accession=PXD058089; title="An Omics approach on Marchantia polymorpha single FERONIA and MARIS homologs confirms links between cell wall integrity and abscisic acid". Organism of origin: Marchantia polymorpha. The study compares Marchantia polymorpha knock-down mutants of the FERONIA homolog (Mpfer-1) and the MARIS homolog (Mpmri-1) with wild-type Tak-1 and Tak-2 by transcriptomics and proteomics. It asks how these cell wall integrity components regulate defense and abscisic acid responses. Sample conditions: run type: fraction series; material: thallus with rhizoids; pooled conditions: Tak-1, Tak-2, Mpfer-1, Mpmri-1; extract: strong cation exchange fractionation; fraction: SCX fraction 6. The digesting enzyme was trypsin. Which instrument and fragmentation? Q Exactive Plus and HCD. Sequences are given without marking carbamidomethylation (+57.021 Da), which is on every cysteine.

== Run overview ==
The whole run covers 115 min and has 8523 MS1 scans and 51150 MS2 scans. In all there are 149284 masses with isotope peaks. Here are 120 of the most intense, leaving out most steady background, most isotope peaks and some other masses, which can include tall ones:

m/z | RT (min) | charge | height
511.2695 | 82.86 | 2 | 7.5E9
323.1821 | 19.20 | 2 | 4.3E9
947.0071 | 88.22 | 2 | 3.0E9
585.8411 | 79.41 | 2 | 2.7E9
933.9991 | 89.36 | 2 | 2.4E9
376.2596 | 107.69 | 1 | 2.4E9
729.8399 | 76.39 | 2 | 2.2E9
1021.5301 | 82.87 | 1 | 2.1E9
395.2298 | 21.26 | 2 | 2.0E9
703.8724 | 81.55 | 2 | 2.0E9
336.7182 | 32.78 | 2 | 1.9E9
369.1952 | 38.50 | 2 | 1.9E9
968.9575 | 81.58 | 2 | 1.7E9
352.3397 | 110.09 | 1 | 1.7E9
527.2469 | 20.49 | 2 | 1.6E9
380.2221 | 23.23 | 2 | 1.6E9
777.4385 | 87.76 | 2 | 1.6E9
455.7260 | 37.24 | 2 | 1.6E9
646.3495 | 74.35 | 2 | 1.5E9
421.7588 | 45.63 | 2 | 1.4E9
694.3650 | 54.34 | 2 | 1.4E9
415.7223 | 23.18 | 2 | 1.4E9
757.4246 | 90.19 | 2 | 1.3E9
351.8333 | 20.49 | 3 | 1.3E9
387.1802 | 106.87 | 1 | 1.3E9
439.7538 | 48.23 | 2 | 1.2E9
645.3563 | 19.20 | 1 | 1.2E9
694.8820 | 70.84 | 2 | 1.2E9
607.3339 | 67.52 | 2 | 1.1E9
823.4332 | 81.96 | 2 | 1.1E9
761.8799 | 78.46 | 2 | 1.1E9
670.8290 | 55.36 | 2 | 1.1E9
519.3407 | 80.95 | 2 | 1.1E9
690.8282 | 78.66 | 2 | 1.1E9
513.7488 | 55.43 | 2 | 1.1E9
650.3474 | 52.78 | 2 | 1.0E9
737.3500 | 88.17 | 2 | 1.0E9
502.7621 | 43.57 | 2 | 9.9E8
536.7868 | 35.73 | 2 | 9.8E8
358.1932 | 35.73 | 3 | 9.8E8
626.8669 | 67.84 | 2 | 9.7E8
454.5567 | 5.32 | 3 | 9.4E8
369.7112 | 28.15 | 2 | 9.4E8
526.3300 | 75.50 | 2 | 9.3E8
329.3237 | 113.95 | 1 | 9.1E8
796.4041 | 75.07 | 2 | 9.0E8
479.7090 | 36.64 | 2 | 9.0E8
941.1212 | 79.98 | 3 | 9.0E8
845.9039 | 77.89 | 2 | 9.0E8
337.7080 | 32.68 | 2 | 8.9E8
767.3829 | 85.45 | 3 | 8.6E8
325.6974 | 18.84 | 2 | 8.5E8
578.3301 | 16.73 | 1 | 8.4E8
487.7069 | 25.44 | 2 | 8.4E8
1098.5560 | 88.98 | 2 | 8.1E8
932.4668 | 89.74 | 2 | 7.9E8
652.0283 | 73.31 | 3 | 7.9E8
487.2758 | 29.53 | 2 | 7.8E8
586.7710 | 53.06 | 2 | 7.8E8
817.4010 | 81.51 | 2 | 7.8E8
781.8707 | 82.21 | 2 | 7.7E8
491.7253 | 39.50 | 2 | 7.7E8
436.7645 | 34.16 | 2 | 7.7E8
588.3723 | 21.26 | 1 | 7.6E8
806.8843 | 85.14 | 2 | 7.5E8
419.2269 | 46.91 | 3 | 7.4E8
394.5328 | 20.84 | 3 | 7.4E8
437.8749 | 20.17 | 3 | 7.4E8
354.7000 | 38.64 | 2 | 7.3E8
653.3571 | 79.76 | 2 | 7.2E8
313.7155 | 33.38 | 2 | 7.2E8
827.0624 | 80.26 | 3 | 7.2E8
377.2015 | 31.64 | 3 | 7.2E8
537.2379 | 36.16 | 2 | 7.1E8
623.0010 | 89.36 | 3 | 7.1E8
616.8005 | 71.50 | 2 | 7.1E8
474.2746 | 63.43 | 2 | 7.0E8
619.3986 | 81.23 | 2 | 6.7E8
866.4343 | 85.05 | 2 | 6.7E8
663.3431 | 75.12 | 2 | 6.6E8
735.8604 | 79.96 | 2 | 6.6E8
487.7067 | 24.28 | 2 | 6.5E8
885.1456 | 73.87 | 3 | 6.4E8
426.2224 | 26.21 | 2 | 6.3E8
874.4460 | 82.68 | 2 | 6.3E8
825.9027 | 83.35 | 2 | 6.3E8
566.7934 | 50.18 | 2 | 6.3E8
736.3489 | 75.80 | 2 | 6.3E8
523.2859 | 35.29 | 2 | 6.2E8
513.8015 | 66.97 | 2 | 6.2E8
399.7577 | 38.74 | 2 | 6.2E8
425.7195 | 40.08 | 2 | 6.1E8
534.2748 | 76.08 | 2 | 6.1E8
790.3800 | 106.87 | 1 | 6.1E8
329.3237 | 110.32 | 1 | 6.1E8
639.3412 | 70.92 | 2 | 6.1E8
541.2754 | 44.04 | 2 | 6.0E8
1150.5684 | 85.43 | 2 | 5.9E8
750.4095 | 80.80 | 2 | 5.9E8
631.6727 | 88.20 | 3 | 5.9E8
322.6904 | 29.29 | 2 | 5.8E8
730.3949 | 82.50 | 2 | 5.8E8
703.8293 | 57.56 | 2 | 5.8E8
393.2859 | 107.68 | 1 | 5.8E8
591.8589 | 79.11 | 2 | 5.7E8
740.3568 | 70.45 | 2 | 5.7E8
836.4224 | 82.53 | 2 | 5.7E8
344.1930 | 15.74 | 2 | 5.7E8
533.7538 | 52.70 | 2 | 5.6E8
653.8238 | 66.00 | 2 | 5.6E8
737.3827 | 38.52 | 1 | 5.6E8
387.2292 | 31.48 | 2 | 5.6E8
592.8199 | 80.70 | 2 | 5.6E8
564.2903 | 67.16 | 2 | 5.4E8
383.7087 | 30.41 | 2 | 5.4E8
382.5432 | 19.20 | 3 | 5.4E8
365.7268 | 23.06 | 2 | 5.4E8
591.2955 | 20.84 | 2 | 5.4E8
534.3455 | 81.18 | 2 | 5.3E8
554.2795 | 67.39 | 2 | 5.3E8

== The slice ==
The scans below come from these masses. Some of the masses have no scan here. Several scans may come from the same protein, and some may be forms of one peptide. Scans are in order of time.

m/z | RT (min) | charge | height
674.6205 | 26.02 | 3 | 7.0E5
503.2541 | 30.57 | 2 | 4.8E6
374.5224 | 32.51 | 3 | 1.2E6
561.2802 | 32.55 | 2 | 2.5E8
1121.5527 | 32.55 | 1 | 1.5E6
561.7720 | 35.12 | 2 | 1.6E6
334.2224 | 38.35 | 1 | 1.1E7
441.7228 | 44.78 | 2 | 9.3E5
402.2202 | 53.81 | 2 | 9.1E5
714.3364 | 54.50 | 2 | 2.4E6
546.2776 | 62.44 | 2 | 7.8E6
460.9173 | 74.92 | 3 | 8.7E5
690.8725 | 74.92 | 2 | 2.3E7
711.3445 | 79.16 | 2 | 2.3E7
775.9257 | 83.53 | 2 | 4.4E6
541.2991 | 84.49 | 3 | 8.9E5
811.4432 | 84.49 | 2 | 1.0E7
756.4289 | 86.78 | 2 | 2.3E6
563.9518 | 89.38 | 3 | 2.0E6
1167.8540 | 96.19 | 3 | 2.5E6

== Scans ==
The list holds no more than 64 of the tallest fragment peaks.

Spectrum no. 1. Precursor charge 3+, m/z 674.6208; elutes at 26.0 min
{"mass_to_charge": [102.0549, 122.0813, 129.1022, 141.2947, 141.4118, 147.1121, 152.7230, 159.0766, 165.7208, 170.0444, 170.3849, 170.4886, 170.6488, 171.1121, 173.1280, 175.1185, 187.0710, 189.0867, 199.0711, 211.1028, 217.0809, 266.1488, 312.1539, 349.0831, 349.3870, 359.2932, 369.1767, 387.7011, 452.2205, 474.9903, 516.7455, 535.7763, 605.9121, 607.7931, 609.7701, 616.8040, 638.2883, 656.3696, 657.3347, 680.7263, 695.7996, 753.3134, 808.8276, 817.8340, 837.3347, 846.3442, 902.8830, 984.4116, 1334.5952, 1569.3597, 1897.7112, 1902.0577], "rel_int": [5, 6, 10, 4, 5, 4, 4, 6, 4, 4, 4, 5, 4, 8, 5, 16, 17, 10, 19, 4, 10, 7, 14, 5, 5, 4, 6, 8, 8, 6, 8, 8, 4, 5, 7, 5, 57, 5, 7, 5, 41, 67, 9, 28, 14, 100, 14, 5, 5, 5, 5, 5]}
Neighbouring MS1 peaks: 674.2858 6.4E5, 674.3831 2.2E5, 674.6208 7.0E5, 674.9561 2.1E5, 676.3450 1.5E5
Peptide call: ESLGEDDGGEEEGRGTGGNR isolated at M+1
Reliability: very high
Alternatives: none
Protein: Myb-like domain-containing protein (AXG93_1163s1120, A0A176VWE5)
Annotated peaks: y17++ (846.3442), y15++ (753.3134), y13++ (638.2883), y14++ (695.7996), y16++ (817.8340), b2-H2O (199.0711), internal GE (187.0710), y1 (175.1185), y18++ (902.8830), y17-H2O++ (837.3347), b3-H2O (312.1539), b2 (217.0809), a2 (189.0867), y16-H2O++ (808.8276), y8++ (387.7011), y10++ (516.7455), internal LG (171.1121), y9++ (452.2205), y12++ (609.7701), b4-H2O (369.1767), internal GT (159.0766), a1 (102.0549)

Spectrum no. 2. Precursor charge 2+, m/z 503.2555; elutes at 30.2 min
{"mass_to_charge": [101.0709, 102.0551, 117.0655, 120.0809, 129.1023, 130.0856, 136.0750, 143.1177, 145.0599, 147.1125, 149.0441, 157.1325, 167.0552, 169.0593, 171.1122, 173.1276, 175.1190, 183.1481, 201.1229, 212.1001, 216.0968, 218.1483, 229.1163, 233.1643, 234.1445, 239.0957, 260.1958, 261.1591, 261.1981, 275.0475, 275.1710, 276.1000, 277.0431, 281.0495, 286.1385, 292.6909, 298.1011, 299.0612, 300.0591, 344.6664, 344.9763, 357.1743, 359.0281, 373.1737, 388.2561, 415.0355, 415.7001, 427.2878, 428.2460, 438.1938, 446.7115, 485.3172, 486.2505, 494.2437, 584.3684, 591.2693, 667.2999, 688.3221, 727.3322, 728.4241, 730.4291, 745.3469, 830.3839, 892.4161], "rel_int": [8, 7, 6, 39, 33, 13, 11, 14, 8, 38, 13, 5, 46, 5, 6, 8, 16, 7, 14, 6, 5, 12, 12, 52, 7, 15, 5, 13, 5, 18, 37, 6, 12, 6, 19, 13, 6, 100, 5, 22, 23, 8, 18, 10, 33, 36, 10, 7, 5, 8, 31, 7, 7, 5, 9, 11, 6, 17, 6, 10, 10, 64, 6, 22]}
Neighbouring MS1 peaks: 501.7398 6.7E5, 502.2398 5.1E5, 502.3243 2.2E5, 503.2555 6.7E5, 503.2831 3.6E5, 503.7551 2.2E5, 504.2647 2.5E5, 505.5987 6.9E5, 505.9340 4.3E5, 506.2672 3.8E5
Peptide call: IFGPGNDASK
Reliability: very high
Alternatives: none
Protein: GST N-terminal domain-containing protein (AXG93_154s1230, A0A176VI85)
Annotated peaks: y8 (745.3469), a2 (233.1643), imm(F) (120.0809), y1 (147.1125), y1-H2O (129.1023), y9++ (446.7115), y7++ (344.6664), y9 (892.4161), y7 (688.3221), b2 (261.1591), y1-NH3 (130.0856), y6 (591.2693), y8++ (373.1737), y9-NH3++ (438.1938), y2 (234.1445), y8-H2O (727.3322), prec-H2O++ (494.2437)

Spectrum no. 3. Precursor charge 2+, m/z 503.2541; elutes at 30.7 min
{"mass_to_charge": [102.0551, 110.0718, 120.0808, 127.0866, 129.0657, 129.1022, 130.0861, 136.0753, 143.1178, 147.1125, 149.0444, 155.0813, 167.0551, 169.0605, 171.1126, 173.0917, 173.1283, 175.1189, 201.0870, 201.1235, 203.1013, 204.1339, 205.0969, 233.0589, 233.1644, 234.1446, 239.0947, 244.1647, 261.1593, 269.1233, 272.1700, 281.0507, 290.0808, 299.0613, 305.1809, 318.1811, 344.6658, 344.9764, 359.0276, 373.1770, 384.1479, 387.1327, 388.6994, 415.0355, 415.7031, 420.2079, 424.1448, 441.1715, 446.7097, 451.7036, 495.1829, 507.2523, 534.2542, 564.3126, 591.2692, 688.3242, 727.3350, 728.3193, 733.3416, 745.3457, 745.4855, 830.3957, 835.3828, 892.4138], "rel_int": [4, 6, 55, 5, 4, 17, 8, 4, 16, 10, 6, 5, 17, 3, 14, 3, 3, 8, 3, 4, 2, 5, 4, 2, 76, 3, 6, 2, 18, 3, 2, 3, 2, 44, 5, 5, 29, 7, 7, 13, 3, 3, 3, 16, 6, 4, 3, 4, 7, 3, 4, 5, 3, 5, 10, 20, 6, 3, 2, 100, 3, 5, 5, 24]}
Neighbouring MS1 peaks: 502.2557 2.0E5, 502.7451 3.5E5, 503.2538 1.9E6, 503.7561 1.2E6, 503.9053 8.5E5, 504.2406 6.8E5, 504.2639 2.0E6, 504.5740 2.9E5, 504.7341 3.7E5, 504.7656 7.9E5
The same precursor as scan 2. The peaks in common include scan 2's y2, y6, y7, y7++, y8, y8++, y9 and y9++.
Peptide call: IFGPGNDASK
Reliability: very high
Alternatives: none
Protein: GST N-terminal domain-containing protein (AXG93_154s1230, A0A176VI85)
Annotated peaks: y8 (745.3457), a2 (233.1644), imm(F) (120.0808), y7++ (344.6658), y9 (892.4138), y7 (688.3242), b2 (261.1593), y1-H2O (129.1022), y8++ (373.1770), y6 (591.2692), y1 (147.1125), y1-NH3 (130.0861), y9++ (446.7097), y8-H2O (727.3350), internal GP-CO (127.0866), y3 (305.1809), b3 (318.1811), internal GP (155.0813), y4 (420.2079), internal FG (205.0969), internal PGN (269.1233), internal PGND (384.1479), y8-NH3 (728.3193), y5 (534.2542), y2 (234.1446)

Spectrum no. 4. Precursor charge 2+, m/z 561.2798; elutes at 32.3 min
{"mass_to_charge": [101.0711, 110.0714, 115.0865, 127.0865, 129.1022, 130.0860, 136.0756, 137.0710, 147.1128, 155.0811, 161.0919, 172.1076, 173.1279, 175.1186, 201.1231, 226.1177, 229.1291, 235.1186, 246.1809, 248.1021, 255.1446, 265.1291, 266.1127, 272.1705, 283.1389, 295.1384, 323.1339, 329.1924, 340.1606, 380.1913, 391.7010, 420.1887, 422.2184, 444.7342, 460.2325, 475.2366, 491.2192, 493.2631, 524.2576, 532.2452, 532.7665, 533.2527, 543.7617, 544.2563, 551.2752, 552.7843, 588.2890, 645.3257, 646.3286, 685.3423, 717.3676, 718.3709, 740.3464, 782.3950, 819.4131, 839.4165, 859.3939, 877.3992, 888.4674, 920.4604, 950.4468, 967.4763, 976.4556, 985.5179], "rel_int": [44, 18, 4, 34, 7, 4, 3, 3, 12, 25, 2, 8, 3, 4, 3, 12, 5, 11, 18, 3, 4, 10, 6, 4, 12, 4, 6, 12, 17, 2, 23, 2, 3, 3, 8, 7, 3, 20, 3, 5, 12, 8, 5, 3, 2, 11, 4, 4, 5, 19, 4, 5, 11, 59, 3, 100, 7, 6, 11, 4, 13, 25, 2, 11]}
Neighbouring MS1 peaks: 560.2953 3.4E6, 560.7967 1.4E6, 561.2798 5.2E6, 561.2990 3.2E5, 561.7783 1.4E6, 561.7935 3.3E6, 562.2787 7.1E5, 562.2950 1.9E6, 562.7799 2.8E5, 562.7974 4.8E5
Peptide call: GPQGPPQMGPR
Reliability: very high
Alternatives: none
Protein: Photosystem I reaction center subunit VI, chloroplastic (AXG93_1838s1400, A0A176WF41)
Annotated peaks: y8 (839.4165), y7 (782.3950), imm(Q) (101.0711), a2 (127.0865), b2 (155.0811), y9 (967.4763), y7++ (391.7010), y6 (685.3423), b4 (340.1606), y9-NH3 (950.4468), b3 (283.1389), y10++ (532.7665), y3 (329.1924), internal PQ (226.1177), b3-H2O (265.1291), y4 (460.2325), b4-NH3 (323.1339), b3-NH3 (266.1127), y2 (272.1705), y1 (175.1186), a3 (255.1446), y5 (588.2890), y10-NH3++ (524.2576), b2-H2O (137.0710), internal PQGP (380.1913), b5-NH3 (420.1887)

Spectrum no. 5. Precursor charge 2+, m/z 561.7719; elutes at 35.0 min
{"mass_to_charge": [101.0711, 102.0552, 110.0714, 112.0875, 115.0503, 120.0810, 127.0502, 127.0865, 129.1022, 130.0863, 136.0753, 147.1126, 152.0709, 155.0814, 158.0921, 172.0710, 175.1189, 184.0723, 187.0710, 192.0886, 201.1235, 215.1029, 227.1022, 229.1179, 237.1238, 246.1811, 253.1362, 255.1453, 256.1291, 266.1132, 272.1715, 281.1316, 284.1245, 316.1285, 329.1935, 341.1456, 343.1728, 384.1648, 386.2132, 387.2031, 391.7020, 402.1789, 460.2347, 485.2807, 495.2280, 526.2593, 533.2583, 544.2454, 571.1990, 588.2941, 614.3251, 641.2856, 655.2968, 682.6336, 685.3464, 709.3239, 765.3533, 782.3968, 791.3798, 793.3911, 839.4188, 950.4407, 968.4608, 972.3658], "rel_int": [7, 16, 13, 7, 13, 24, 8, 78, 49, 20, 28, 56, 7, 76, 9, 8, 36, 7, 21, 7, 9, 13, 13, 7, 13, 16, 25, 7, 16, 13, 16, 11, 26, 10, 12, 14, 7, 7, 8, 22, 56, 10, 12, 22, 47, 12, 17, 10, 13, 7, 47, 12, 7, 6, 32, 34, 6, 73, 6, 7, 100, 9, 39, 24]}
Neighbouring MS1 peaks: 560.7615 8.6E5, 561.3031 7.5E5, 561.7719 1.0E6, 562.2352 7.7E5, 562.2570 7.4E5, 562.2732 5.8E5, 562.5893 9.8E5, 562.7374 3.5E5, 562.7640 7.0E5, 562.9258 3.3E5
Relative to scan 4, this peptide measures about 0.98 Da heavier. Shared peaks include that scan's y2, y3, y4, y5, y6, y7, y7++ and y8. Shifted by that mass, divided by the ion's charge: that scan's b3 to 284.1245, b4 to 341.1456, y9 to 968.4608, y10++ to 533.2583.
Peptide call: GPQ(deam)GPPQMGPR
Reliability: very high
Alternatives: none
Protein: Photosystem I reaction center subunit VI, chloroplastic (AXG93_1838s1400, A0A176WF41)
Annotated peaks: y8 (839.4188), a2 (127.0865), b2 (155.0814), y7 (782.3968), y7++ (391.7020), y9 (968.4608), y1 (175.1189), y6 (685.3464), b3 (284.1245), internal Q(deam)G (187.0710), y10++ (533.2583), y2 (272.1715), a3 (256.1291), b4 (341.1456), b3-H2O (266.1132), internal PQ(deam) (227.1022), y3 (329.1935), y4 (460.2347), y1-NH3 (158.0921), imm(R-NH3) (112.0875), y2-NH3 (255.1453), y5 (588.2941), imm(Q) (101.0711), y6++ (343.1728)

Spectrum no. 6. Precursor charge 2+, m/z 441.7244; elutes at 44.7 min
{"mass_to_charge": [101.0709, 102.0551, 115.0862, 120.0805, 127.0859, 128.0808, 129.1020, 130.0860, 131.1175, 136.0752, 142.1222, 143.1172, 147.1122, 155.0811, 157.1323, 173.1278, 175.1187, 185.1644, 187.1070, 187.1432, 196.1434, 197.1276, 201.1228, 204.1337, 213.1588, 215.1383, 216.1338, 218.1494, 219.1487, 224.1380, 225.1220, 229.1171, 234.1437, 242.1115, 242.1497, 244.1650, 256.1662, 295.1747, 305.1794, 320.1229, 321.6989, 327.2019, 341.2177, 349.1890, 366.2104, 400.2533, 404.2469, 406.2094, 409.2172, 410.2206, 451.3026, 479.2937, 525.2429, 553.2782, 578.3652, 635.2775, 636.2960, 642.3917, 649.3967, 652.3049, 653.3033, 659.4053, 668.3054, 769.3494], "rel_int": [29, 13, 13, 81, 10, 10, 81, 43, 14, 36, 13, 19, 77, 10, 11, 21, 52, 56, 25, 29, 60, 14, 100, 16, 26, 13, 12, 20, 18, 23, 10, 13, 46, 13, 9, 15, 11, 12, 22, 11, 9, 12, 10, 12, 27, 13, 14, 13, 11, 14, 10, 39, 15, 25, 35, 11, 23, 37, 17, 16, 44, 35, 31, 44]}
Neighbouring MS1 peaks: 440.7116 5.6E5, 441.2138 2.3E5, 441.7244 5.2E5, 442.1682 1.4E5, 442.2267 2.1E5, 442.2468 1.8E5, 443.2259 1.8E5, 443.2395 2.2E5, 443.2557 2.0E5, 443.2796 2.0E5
Peptide call: ITDFGMAK
Reliability: very high
Alternatives: none
Protein: Protein kinase domain-containing protein (Mp_1g19400, A0AAF6ARW1)
Annotated peaks: y2-NH3 (201.1228), y1-H2O (129.1020), imm(F) (120.0805), y1 (147.1122), y7 (769.3494), y1-NH3 (130.0860), y6 (668.3054), a2 (187.1432), y5 (553.2782), y2 (218.1494), b2-H2O (197.1276), y4 (406.2094), b2 (215.1383), y3 (349.1890), internal DFG (320.1229)

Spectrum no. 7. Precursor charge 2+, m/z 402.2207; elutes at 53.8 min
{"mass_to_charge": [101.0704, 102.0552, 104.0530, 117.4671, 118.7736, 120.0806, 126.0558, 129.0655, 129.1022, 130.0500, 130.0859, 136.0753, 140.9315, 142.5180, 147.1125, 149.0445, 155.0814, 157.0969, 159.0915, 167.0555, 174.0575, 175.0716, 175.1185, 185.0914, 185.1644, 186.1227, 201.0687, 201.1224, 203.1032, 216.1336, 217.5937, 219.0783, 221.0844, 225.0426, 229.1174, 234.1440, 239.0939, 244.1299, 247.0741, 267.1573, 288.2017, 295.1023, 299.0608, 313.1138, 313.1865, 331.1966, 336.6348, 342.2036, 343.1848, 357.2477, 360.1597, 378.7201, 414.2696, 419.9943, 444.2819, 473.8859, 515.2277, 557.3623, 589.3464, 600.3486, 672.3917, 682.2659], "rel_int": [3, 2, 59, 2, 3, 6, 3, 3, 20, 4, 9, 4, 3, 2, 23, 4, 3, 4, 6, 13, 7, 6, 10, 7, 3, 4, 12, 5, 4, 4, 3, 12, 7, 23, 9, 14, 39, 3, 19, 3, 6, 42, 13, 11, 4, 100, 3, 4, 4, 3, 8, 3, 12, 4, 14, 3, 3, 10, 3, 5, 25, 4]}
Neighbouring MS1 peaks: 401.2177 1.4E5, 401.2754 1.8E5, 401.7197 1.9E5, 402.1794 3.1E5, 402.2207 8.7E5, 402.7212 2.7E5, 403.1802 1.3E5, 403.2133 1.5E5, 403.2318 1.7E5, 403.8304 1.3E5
Peptide call: MDLLPSK
Reliability: very high
Alternatives: none
Protein: GPN-loop GTPase 3 (AXG93_1130s1650, A0A176VHV9)
Annotated peaks: y3 (331.1966), imm(M) (104.0530), y6 (672.3917), y1 (147.1125), y1-H2O (129.1022), b2 (247.0741), y4 (444.2819), y2 (234.1440), a2 (219.0783), y5 (557.3623), y1-NH3 (130.0859), internal DL (229.1174), b3 (360.1597), internal PS (185.0914), internal DL-CO (201.1224), y3-H2O (313.1865), y2-H2O (216.1336), internal PS-CO (157.0969), internal DLL (342.2036)

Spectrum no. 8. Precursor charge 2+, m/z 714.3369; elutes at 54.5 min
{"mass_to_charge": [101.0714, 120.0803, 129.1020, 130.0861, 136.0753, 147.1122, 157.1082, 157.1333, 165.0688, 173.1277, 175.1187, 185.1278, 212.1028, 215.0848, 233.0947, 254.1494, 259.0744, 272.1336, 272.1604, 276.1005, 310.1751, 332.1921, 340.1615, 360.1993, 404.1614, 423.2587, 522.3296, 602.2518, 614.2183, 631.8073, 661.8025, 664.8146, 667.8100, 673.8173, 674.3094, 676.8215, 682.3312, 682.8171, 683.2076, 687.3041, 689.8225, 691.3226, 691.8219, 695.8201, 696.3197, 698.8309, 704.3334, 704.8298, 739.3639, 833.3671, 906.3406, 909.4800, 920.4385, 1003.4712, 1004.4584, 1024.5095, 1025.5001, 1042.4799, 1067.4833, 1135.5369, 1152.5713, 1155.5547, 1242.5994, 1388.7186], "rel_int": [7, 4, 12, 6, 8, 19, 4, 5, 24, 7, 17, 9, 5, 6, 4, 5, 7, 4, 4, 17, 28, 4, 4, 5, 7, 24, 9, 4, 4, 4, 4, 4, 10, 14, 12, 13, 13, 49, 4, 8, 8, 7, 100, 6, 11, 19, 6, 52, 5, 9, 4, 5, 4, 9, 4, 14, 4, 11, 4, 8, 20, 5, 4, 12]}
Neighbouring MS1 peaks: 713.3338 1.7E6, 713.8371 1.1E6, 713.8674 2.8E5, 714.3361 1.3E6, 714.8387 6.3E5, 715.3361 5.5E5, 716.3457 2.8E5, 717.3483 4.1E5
Peptide call: M(ox)QQDCNLVLYK
Reliability: very high
Alternatives: none
Protein: Bulb-type lectin domain-containing protein (AXG93_868s1330, A0A176VMV8)
Annotated peaks: y2 (310.1751), y3 (423.2587), y9 (1152.5713), y1 (147.1122), b2 (276.1005), y8 (1024.5095), prec-CH4SO++ (682.3312), y1-H2O (129.1020), y4 (522.3296), y9-NH3 (1135.5369), imm(Y) (136.0753), b3 (404.1614), b2-NH3 (259.0744), imm(Q) (101.0714), y1-NH3 (130.0861), y7 (909.4800), b2-CH4SO (212.1028), b3-CH4SO (340.1615), b7 (906.3406), y10-H2O++ (631.8073)

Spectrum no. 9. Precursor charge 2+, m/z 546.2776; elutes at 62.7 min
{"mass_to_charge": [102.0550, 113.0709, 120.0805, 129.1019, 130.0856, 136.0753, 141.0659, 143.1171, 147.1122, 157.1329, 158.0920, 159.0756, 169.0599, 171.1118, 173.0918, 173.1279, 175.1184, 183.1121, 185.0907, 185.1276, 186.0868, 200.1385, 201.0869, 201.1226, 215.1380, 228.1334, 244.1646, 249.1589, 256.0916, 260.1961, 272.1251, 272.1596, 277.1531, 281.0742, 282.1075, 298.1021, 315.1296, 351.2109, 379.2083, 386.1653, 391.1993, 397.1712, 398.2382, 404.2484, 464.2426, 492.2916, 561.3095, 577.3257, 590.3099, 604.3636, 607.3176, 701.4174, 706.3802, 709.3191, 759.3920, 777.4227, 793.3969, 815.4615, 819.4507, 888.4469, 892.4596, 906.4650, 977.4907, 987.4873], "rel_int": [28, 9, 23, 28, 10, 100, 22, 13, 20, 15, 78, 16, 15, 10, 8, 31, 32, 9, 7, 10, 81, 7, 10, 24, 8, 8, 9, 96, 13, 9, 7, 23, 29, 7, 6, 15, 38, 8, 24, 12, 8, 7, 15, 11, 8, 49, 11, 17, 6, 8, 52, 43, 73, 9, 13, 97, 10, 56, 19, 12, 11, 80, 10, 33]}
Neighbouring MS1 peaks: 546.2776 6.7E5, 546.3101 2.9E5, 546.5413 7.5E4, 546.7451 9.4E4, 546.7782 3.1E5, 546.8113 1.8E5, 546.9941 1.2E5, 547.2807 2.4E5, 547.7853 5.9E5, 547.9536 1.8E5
Peptide call: NAEAVDLGFR
Reliability: very high
Alternatives: none
Protein: GST N-terminal domain-containing protein (AXG93_154s1230, A0A176VI85)
Annotated peaks: y7 (777.4227), b2 (186.0868), y8 (906.4650), a2 (158.0920), y6 (706.3802), y5 (607.3176), y4 (492.2916), b3 (315.1296), y1 (175.1184), imm(E) (102.0550), y3 (379.2083), imm(F) (120.0805), b3-NH3 (298.1021), b2-NH3 (169.0599), internal AV-CO (143.1171), y8-H2O (888.4469), b4 (386.1653), internal AV (171.1118), internal AE (201.0869), internal AE-CO (173.0918), internal AEA (272.1251)

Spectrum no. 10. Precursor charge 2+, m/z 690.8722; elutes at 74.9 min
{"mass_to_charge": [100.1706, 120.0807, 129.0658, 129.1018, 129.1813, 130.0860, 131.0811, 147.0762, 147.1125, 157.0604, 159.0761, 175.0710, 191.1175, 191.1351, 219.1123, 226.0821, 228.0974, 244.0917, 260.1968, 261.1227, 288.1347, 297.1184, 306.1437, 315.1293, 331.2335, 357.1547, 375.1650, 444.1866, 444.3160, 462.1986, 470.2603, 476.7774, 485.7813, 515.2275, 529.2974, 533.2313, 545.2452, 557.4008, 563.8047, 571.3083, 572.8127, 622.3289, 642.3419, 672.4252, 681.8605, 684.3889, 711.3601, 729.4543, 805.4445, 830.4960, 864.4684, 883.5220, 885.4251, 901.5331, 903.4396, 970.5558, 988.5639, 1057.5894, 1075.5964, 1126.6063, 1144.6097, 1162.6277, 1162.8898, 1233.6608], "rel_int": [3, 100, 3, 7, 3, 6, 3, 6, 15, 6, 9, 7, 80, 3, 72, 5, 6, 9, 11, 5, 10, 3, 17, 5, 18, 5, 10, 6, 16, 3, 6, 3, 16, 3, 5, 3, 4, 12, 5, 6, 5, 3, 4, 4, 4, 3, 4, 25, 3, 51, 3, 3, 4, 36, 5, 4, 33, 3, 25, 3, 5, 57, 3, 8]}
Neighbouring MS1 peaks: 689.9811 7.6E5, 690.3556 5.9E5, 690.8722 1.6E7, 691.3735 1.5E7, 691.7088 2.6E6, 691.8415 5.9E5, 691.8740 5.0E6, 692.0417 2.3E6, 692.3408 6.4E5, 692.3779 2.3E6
Peptide call: FASSSATGDILAIK
Reliability: very high
Alternatives: none
Protein: Photosystem I reaction center subunit VI, chloroplastic (AXG93_1838s1400, A0A176WF41)
Annotated peaks: imm(F) (120.0807), a2 (191.1175), b2 (219.1123), y12 (1162.6277), y8 (830.4960), y9 (901.5331), y10 (988.5639), y7 (729.4543), y11 (1075.5964), y3 (331.2335), b3 (306.1437), y10-H2O++ (485.7813), y4 (444.3160), y1 (147.1125), y5 (557.4008), y2 (260.1968), b3-H2O (288.1347), b4-H2O (375.1650), internal AS (159.0761), y13 (1233.6608), internal SS (175.0710), y1-H2O (129.1018), internal SS-H2O (157.0604), internal SS-CO (147.0762), y1-NH3 (130.0860), y11-H2O++ (529.2974), y12-H2O++ (572.8127), y12-H2O (1144.6097), y10-H2O (970.5558), y6 (672.4252), prec-H2O++ (681.8605), b5-H2O (462.1986), internal AS-CO (131.0811), y9-H2O (883.5220), b6-H2O (533.2313), y11-H2O (1057.5894)

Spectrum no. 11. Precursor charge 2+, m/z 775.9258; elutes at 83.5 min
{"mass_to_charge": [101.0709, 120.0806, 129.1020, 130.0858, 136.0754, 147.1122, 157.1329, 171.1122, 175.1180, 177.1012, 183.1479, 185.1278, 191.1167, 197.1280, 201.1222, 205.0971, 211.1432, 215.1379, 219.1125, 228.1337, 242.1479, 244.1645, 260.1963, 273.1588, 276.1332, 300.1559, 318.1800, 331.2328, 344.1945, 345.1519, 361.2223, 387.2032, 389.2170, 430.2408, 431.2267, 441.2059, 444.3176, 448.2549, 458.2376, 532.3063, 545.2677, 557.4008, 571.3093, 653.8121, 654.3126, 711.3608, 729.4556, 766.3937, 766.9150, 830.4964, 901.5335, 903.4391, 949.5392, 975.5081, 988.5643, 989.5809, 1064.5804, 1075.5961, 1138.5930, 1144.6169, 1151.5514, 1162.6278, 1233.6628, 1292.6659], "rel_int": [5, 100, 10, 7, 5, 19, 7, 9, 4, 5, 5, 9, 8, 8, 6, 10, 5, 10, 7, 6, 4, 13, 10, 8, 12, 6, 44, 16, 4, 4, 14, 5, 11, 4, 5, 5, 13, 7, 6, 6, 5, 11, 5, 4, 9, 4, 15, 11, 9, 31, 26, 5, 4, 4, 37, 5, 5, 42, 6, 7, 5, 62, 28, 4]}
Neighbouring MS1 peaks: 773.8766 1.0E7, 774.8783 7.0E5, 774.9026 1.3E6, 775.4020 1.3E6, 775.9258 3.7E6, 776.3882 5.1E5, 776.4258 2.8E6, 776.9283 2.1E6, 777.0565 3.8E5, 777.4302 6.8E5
Relative to scan 10, the neutral mass is about 170.11 Da heavier. The peaks in common include scan 10's y4, y5, y8, y9, y10, y11, y12 and y13. Moved by the same mass: that scan's b2 to 389.2170 (b4 here).
Peptide call: LGFASSSATGDILAIK
Reliability: very high
Alternatives: none
Protein: Photosystem I reaction center subunit VI, chloroplastic (AXG93_1838s1400, A0A176WF41)
Annotated peaks: imm(F) (120.0806), y12 (1162.6278), b3 (318.1800), y11 (1075.5961), y10 (988.5643), y8 (830.4964), y13 (1233.6628), y9 (901.5335), y1 (147.1122), y3 (331.2328), a4 (361.2223), y4 (444.3176), internal GFA (276.1332), b4 (389.2170), y5 (557.4008), y2 (260.1963), internal GF (205.0971), y1-H2O (129.1020), b2 (171.1122), internal LA (185.1278), prec-H2O++ (766.9150), internal FA-CO (191.1167), internal FA (219.1125), y12-H2O (1144.6169), y1-NH3 (130.0858), internal LA-CO (157.1329), b5-H2O (458.2376), b6-H2O (545.2677), internal GF-CO (177.1012)

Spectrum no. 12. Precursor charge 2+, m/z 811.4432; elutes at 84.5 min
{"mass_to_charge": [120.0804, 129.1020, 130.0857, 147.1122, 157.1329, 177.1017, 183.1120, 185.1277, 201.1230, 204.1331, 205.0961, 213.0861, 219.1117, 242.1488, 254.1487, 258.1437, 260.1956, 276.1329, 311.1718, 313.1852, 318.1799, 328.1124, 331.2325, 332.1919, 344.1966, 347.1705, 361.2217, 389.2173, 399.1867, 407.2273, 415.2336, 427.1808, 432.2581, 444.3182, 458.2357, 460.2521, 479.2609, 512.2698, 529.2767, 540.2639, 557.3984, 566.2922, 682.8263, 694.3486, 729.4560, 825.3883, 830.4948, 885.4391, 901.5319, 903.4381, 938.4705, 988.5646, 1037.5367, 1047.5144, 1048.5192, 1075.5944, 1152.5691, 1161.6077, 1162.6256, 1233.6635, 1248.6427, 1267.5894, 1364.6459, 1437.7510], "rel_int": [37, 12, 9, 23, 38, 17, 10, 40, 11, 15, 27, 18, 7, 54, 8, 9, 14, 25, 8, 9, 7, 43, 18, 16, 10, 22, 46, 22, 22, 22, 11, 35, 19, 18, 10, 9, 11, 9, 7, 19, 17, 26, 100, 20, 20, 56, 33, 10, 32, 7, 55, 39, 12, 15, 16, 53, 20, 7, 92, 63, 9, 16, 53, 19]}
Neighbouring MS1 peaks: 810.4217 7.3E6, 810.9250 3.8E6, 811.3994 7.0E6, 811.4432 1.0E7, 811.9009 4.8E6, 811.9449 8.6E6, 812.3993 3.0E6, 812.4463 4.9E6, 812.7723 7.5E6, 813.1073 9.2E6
Relative to scan 11, the neutral mass is about 71.03 Da heavier. Recurring here: scan 11's y4, y5, y8, y9, y10, y11, y12 and y13. Moved by the same mass: scan 11's b2 to 242.1488 (b3 here), b3 to 389.2173 (b4 here), b4 to 460.2521 (b5 here).
Peptide call: ALGFASSSATGDILAIK
Reliability: very high
Alternatives: none
Protein: Photosystem I reaction center subunit VI, chloroplastic (AXG93_1838s1400, A0A176WF41)
Annotated peaks: y12 (1162.6256), y13 (1233.6635), b3 (242.1488), y11 (1075.5944), a4 (361.2217), b2 (185.1277), y10 (988.5646), a2 (157.1329), imm(F) (120.0804), y8 (830.4948), y9 (901.5319), internal GF (205.0961), internal GFA (276.1329), y1 (147.1122), b4 (389.2173), a5 (432.2581), y15 (1437.7510), y3 (331.2325), y4 (444.3182), y5 (557.3984), internal GF-CO (177.1017), y2 (260.1956), y1-H2O (129.1020), b5 (460.2521), y1-NH3 (130.0857), internal FA (219.1117), b6-H2O (529.2767), internal LGF (318.1799)

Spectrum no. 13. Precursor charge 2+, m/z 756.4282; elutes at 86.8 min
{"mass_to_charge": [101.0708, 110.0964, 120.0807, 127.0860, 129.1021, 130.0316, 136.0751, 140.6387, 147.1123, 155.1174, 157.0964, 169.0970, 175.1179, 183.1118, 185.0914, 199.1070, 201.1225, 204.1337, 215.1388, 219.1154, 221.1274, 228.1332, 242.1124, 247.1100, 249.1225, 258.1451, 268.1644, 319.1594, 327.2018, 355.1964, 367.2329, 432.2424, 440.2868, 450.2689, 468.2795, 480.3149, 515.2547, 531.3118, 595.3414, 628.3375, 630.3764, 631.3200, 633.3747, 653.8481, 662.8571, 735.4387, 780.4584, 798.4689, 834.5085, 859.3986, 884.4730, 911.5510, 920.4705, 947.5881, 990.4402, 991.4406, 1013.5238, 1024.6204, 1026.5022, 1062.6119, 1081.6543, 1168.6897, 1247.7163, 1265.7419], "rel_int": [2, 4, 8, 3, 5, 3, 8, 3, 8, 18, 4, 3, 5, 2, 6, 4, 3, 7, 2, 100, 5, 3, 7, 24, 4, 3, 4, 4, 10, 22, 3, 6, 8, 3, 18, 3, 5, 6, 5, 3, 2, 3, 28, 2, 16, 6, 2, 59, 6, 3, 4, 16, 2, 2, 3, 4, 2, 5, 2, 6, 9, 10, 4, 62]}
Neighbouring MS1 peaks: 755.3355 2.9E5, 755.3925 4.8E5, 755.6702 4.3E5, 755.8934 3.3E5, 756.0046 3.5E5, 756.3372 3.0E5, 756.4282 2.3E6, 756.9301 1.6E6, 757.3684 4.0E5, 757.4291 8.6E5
Peptide call: M(ox)VPSGLLPAVVLDGK
Reliability: very high
Alternatives: none
Protein: GST N-terminal domain-containing protein (AXG93_154s1230, A0A176VI85)
Annotated peaks: a2 (219.1154), y13 (1265.7419), y8 (798.4689), y13++ (633.3747), b2 (247.1100), internal PSGL (355.1964), internal PSGLL (468.2795), y9 (911.5510), y12 (1168.6897), y11 (1081.6543), y1 (147.1123), internal PSG (242.1124), y2 (204.1337), y4 (432.2424), internal PS (185.0914), y5 (531.3118), y1-H2O (129.1021), internal PAVVLD (595.3414), y3 (319.1594), internal PAV (268.1644), internal PS-CO (157.0964), internal PAVV (367.2329), internal PAVVL (480.3149), internal SGL (258.1451), internal PA (169.0970), y6 (630.3764), b2-CH4SO (183.1118), y8-H2O (780.4584)

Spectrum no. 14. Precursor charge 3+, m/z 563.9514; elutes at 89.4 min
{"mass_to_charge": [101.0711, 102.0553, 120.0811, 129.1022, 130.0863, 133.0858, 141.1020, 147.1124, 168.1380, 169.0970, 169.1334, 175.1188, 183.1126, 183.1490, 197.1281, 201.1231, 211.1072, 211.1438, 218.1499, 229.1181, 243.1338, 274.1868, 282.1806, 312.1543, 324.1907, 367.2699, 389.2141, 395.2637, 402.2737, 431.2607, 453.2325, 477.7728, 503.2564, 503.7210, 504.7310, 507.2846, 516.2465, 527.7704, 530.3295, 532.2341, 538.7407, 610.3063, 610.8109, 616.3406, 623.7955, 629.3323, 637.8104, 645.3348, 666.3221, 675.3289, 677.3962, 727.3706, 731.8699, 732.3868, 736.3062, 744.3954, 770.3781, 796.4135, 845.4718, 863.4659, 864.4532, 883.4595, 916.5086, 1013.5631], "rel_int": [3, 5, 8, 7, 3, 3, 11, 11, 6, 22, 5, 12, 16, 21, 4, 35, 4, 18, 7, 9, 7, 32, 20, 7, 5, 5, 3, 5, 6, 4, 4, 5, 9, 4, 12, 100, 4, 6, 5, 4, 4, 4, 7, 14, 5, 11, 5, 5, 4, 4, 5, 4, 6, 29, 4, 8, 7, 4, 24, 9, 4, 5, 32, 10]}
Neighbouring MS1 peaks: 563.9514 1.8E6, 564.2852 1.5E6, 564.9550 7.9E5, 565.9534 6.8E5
Peptide call: no reliable match

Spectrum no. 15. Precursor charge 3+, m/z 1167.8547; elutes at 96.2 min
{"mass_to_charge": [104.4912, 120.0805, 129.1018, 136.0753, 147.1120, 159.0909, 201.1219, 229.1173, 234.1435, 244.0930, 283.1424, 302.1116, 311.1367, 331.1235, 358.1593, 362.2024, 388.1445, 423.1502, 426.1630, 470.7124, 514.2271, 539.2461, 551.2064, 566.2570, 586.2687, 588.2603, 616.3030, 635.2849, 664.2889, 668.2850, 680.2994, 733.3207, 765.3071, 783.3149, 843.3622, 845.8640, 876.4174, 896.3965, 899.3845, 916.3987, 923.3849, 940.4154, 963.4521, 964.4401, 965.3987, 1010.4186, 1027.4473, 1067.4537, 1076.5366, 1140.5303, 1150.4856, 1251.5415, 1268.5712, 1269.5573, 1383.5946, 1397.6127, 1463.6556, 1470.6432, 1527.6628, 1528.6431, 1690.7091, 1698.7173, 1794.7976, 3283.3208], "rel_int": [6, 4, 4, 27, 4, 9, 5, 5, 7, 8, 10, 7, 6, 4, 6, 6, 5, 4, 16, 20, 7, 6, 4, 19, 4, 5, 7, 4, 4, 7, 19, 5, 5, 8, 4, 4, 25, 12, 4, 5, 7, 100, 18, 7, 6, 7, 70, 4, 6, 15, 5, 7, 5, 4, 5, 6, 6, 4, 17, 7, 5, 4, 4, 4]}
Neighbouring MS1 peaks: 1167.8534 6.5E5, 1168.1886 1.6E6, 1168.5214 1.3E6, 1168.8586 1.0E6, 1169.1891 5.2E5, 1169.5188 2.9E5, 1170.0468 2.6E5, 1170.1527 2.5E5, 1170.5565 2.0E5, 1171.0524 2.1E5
Peptide call: YFDLEDLGNTTGAWDLYGSDQLSPYNGM(ox)QSK
Reliability: very high
Alternatives: none
Protein: Photosystem I reaction center subunit VI, chloroplastic (AXG93_1838s1400, A0A176WF41)
Annotated peaks: y8 (940.4154), y9 (1027.4473), imm(Y) (136.0753), y8-CH4SO (876.4174), y8++ (470.7124), y6 (680.2994), y5 (566.2570), y9-CH4SO (963.4521), y14 (1527.6628), b3 (426.1630), y10 (1140.5303), b7 (896.3965), a2 (283.1424), imm(W) (159.0909), b6 (783.3149), internal DQ (244.0930), y6-CH4SO (616.3030), y8-NH3 (923.3849), internal WD (302.1116), y2 (234.1435), b5 (668.2850), y9++ (514.2271), y9-NH3 (1010.4186), b11-H2O (1251.5415), b13 (1397.6127), y10-CH4SO (1076.5366), y3 (362.2024), b2 (311.1367), internal DLE (358.1593), b4 (539.2461), internal LS (201.1219), internal DL (229.1173), internal GSDQ (388.1445), b6-H2O (765.3071), y1 (147.1120), internal SDQ (331.1235), b11 (1269.5573), imm(F) (120.0805), y7 (843.3622), b9 (1067.4537), y1-H2O (129.1018), b15 (1698.7173), y15++ (845.8640), y13 (1470.6432), internal YGSD (423.1502)

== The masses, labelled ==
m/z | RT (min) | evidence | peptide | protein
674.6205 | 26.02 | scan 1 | ESLGEDDGGEEEGRGTGGNR isolated at M+1 | Myb-like domain-containing protein (A0A176VWE5)
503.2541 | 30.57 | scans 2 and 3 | IFGPGNDASK | GST N-terminal domain-containing protein (A0A176VI85)
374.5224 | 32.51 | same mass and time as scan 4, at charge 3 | GPQGPPQMGPR | Photosystem I reaction center subunit VI, chloroplastic (A0A176WF41)
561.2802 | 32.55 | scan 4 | GPQGPPQMGPR | Photosystem I reaction center subunit VI, chloroplastic (A0A176WF41)
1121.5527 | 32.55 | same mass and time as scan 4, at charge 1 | GPQGPPQMGPR | Photosystem I reaction center subunit VI, chloroplastic (A0A176WF41)
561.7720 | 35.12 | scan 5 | GPQ(deam)GPPQMGPR | Photosystem I reaction center subunit VI, chloroplastic (A0A176WF41)
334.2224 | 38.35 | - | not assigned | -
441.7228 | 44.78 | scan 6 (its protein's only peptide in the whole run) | ITDFGMAK | Protein kinase domain-containing protein (A0AAF6ARW1) (rests on one peptide)
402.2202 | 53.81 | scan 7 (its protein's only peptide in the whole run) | MDLLPSK | GPN-loop GTPase 3 (A0A176VHV9) (rests on one peptide)
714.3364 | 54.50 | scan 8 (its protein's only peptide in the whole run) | M(ox)QQDCNLVLYK | Bulb-type lectin domain-containing protein (A0A176VMV8) (rests on one peptide)
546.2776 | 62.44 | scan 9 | NAEAVDLGFR | GST N-terminal domain-containing protein (A0A176VI85)
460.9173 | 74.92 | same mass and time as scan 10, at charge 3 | FASSSATGDILAIK | Photosystem I reaction center subunit VI, chloroplastic (A0A176WF41)
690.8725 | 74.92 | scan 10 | FASSSATGDILAIK | Photosystem I reaction center subunit VI, chloroplastic (A0A176WF41)
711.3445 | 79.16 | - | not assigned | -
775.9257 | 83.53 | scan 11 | LGFASSSATGDILAIK | Photosystem I reaction center subunit VI, chloroplastic (A0A176WF41)
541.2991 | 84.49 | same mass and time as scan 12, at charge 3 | ALGFASSSATGDILAIK | Photosystem I reaction center subunit VI, chloroplastic (A0A176WF41)
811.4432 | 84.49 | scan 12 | ALGFASSSATGDILAIK | Photosystem I reaction center subunit VI, chloroplastic (A0A176WF41)
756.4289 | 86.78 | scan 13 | M(ox)VPSGLLPAVVLDGK | GST N-terminal domain-containing protein (A0A176VI85)
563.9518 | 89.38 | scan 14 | not assigned | -
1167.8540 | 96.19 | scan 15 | YFDLEDLGNTTGAWDLYGSDQLSPYNGM(ox)QSK | Photosystem I reaction center subunit VI, chloroplastic (A0A176WF41)

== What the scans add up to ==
- Scans 2, 3, 9 and 13: 3 peptides of GST N-terminal domain-containing protein (AXG93_154s1230, A0A176VI85). These scans cover residues 119-128, 176-190 and 416-425 of its 491 residues.
- Scans 4, 5, 10, 11, 12 and 15: 5 peptides of Photosystem I reaction center subunit VI, chloroplastic (AXG93_1838s1400, A0A176WF41). These scans cover residues 55-85, 111-127 and 129-139 of its 142 residues.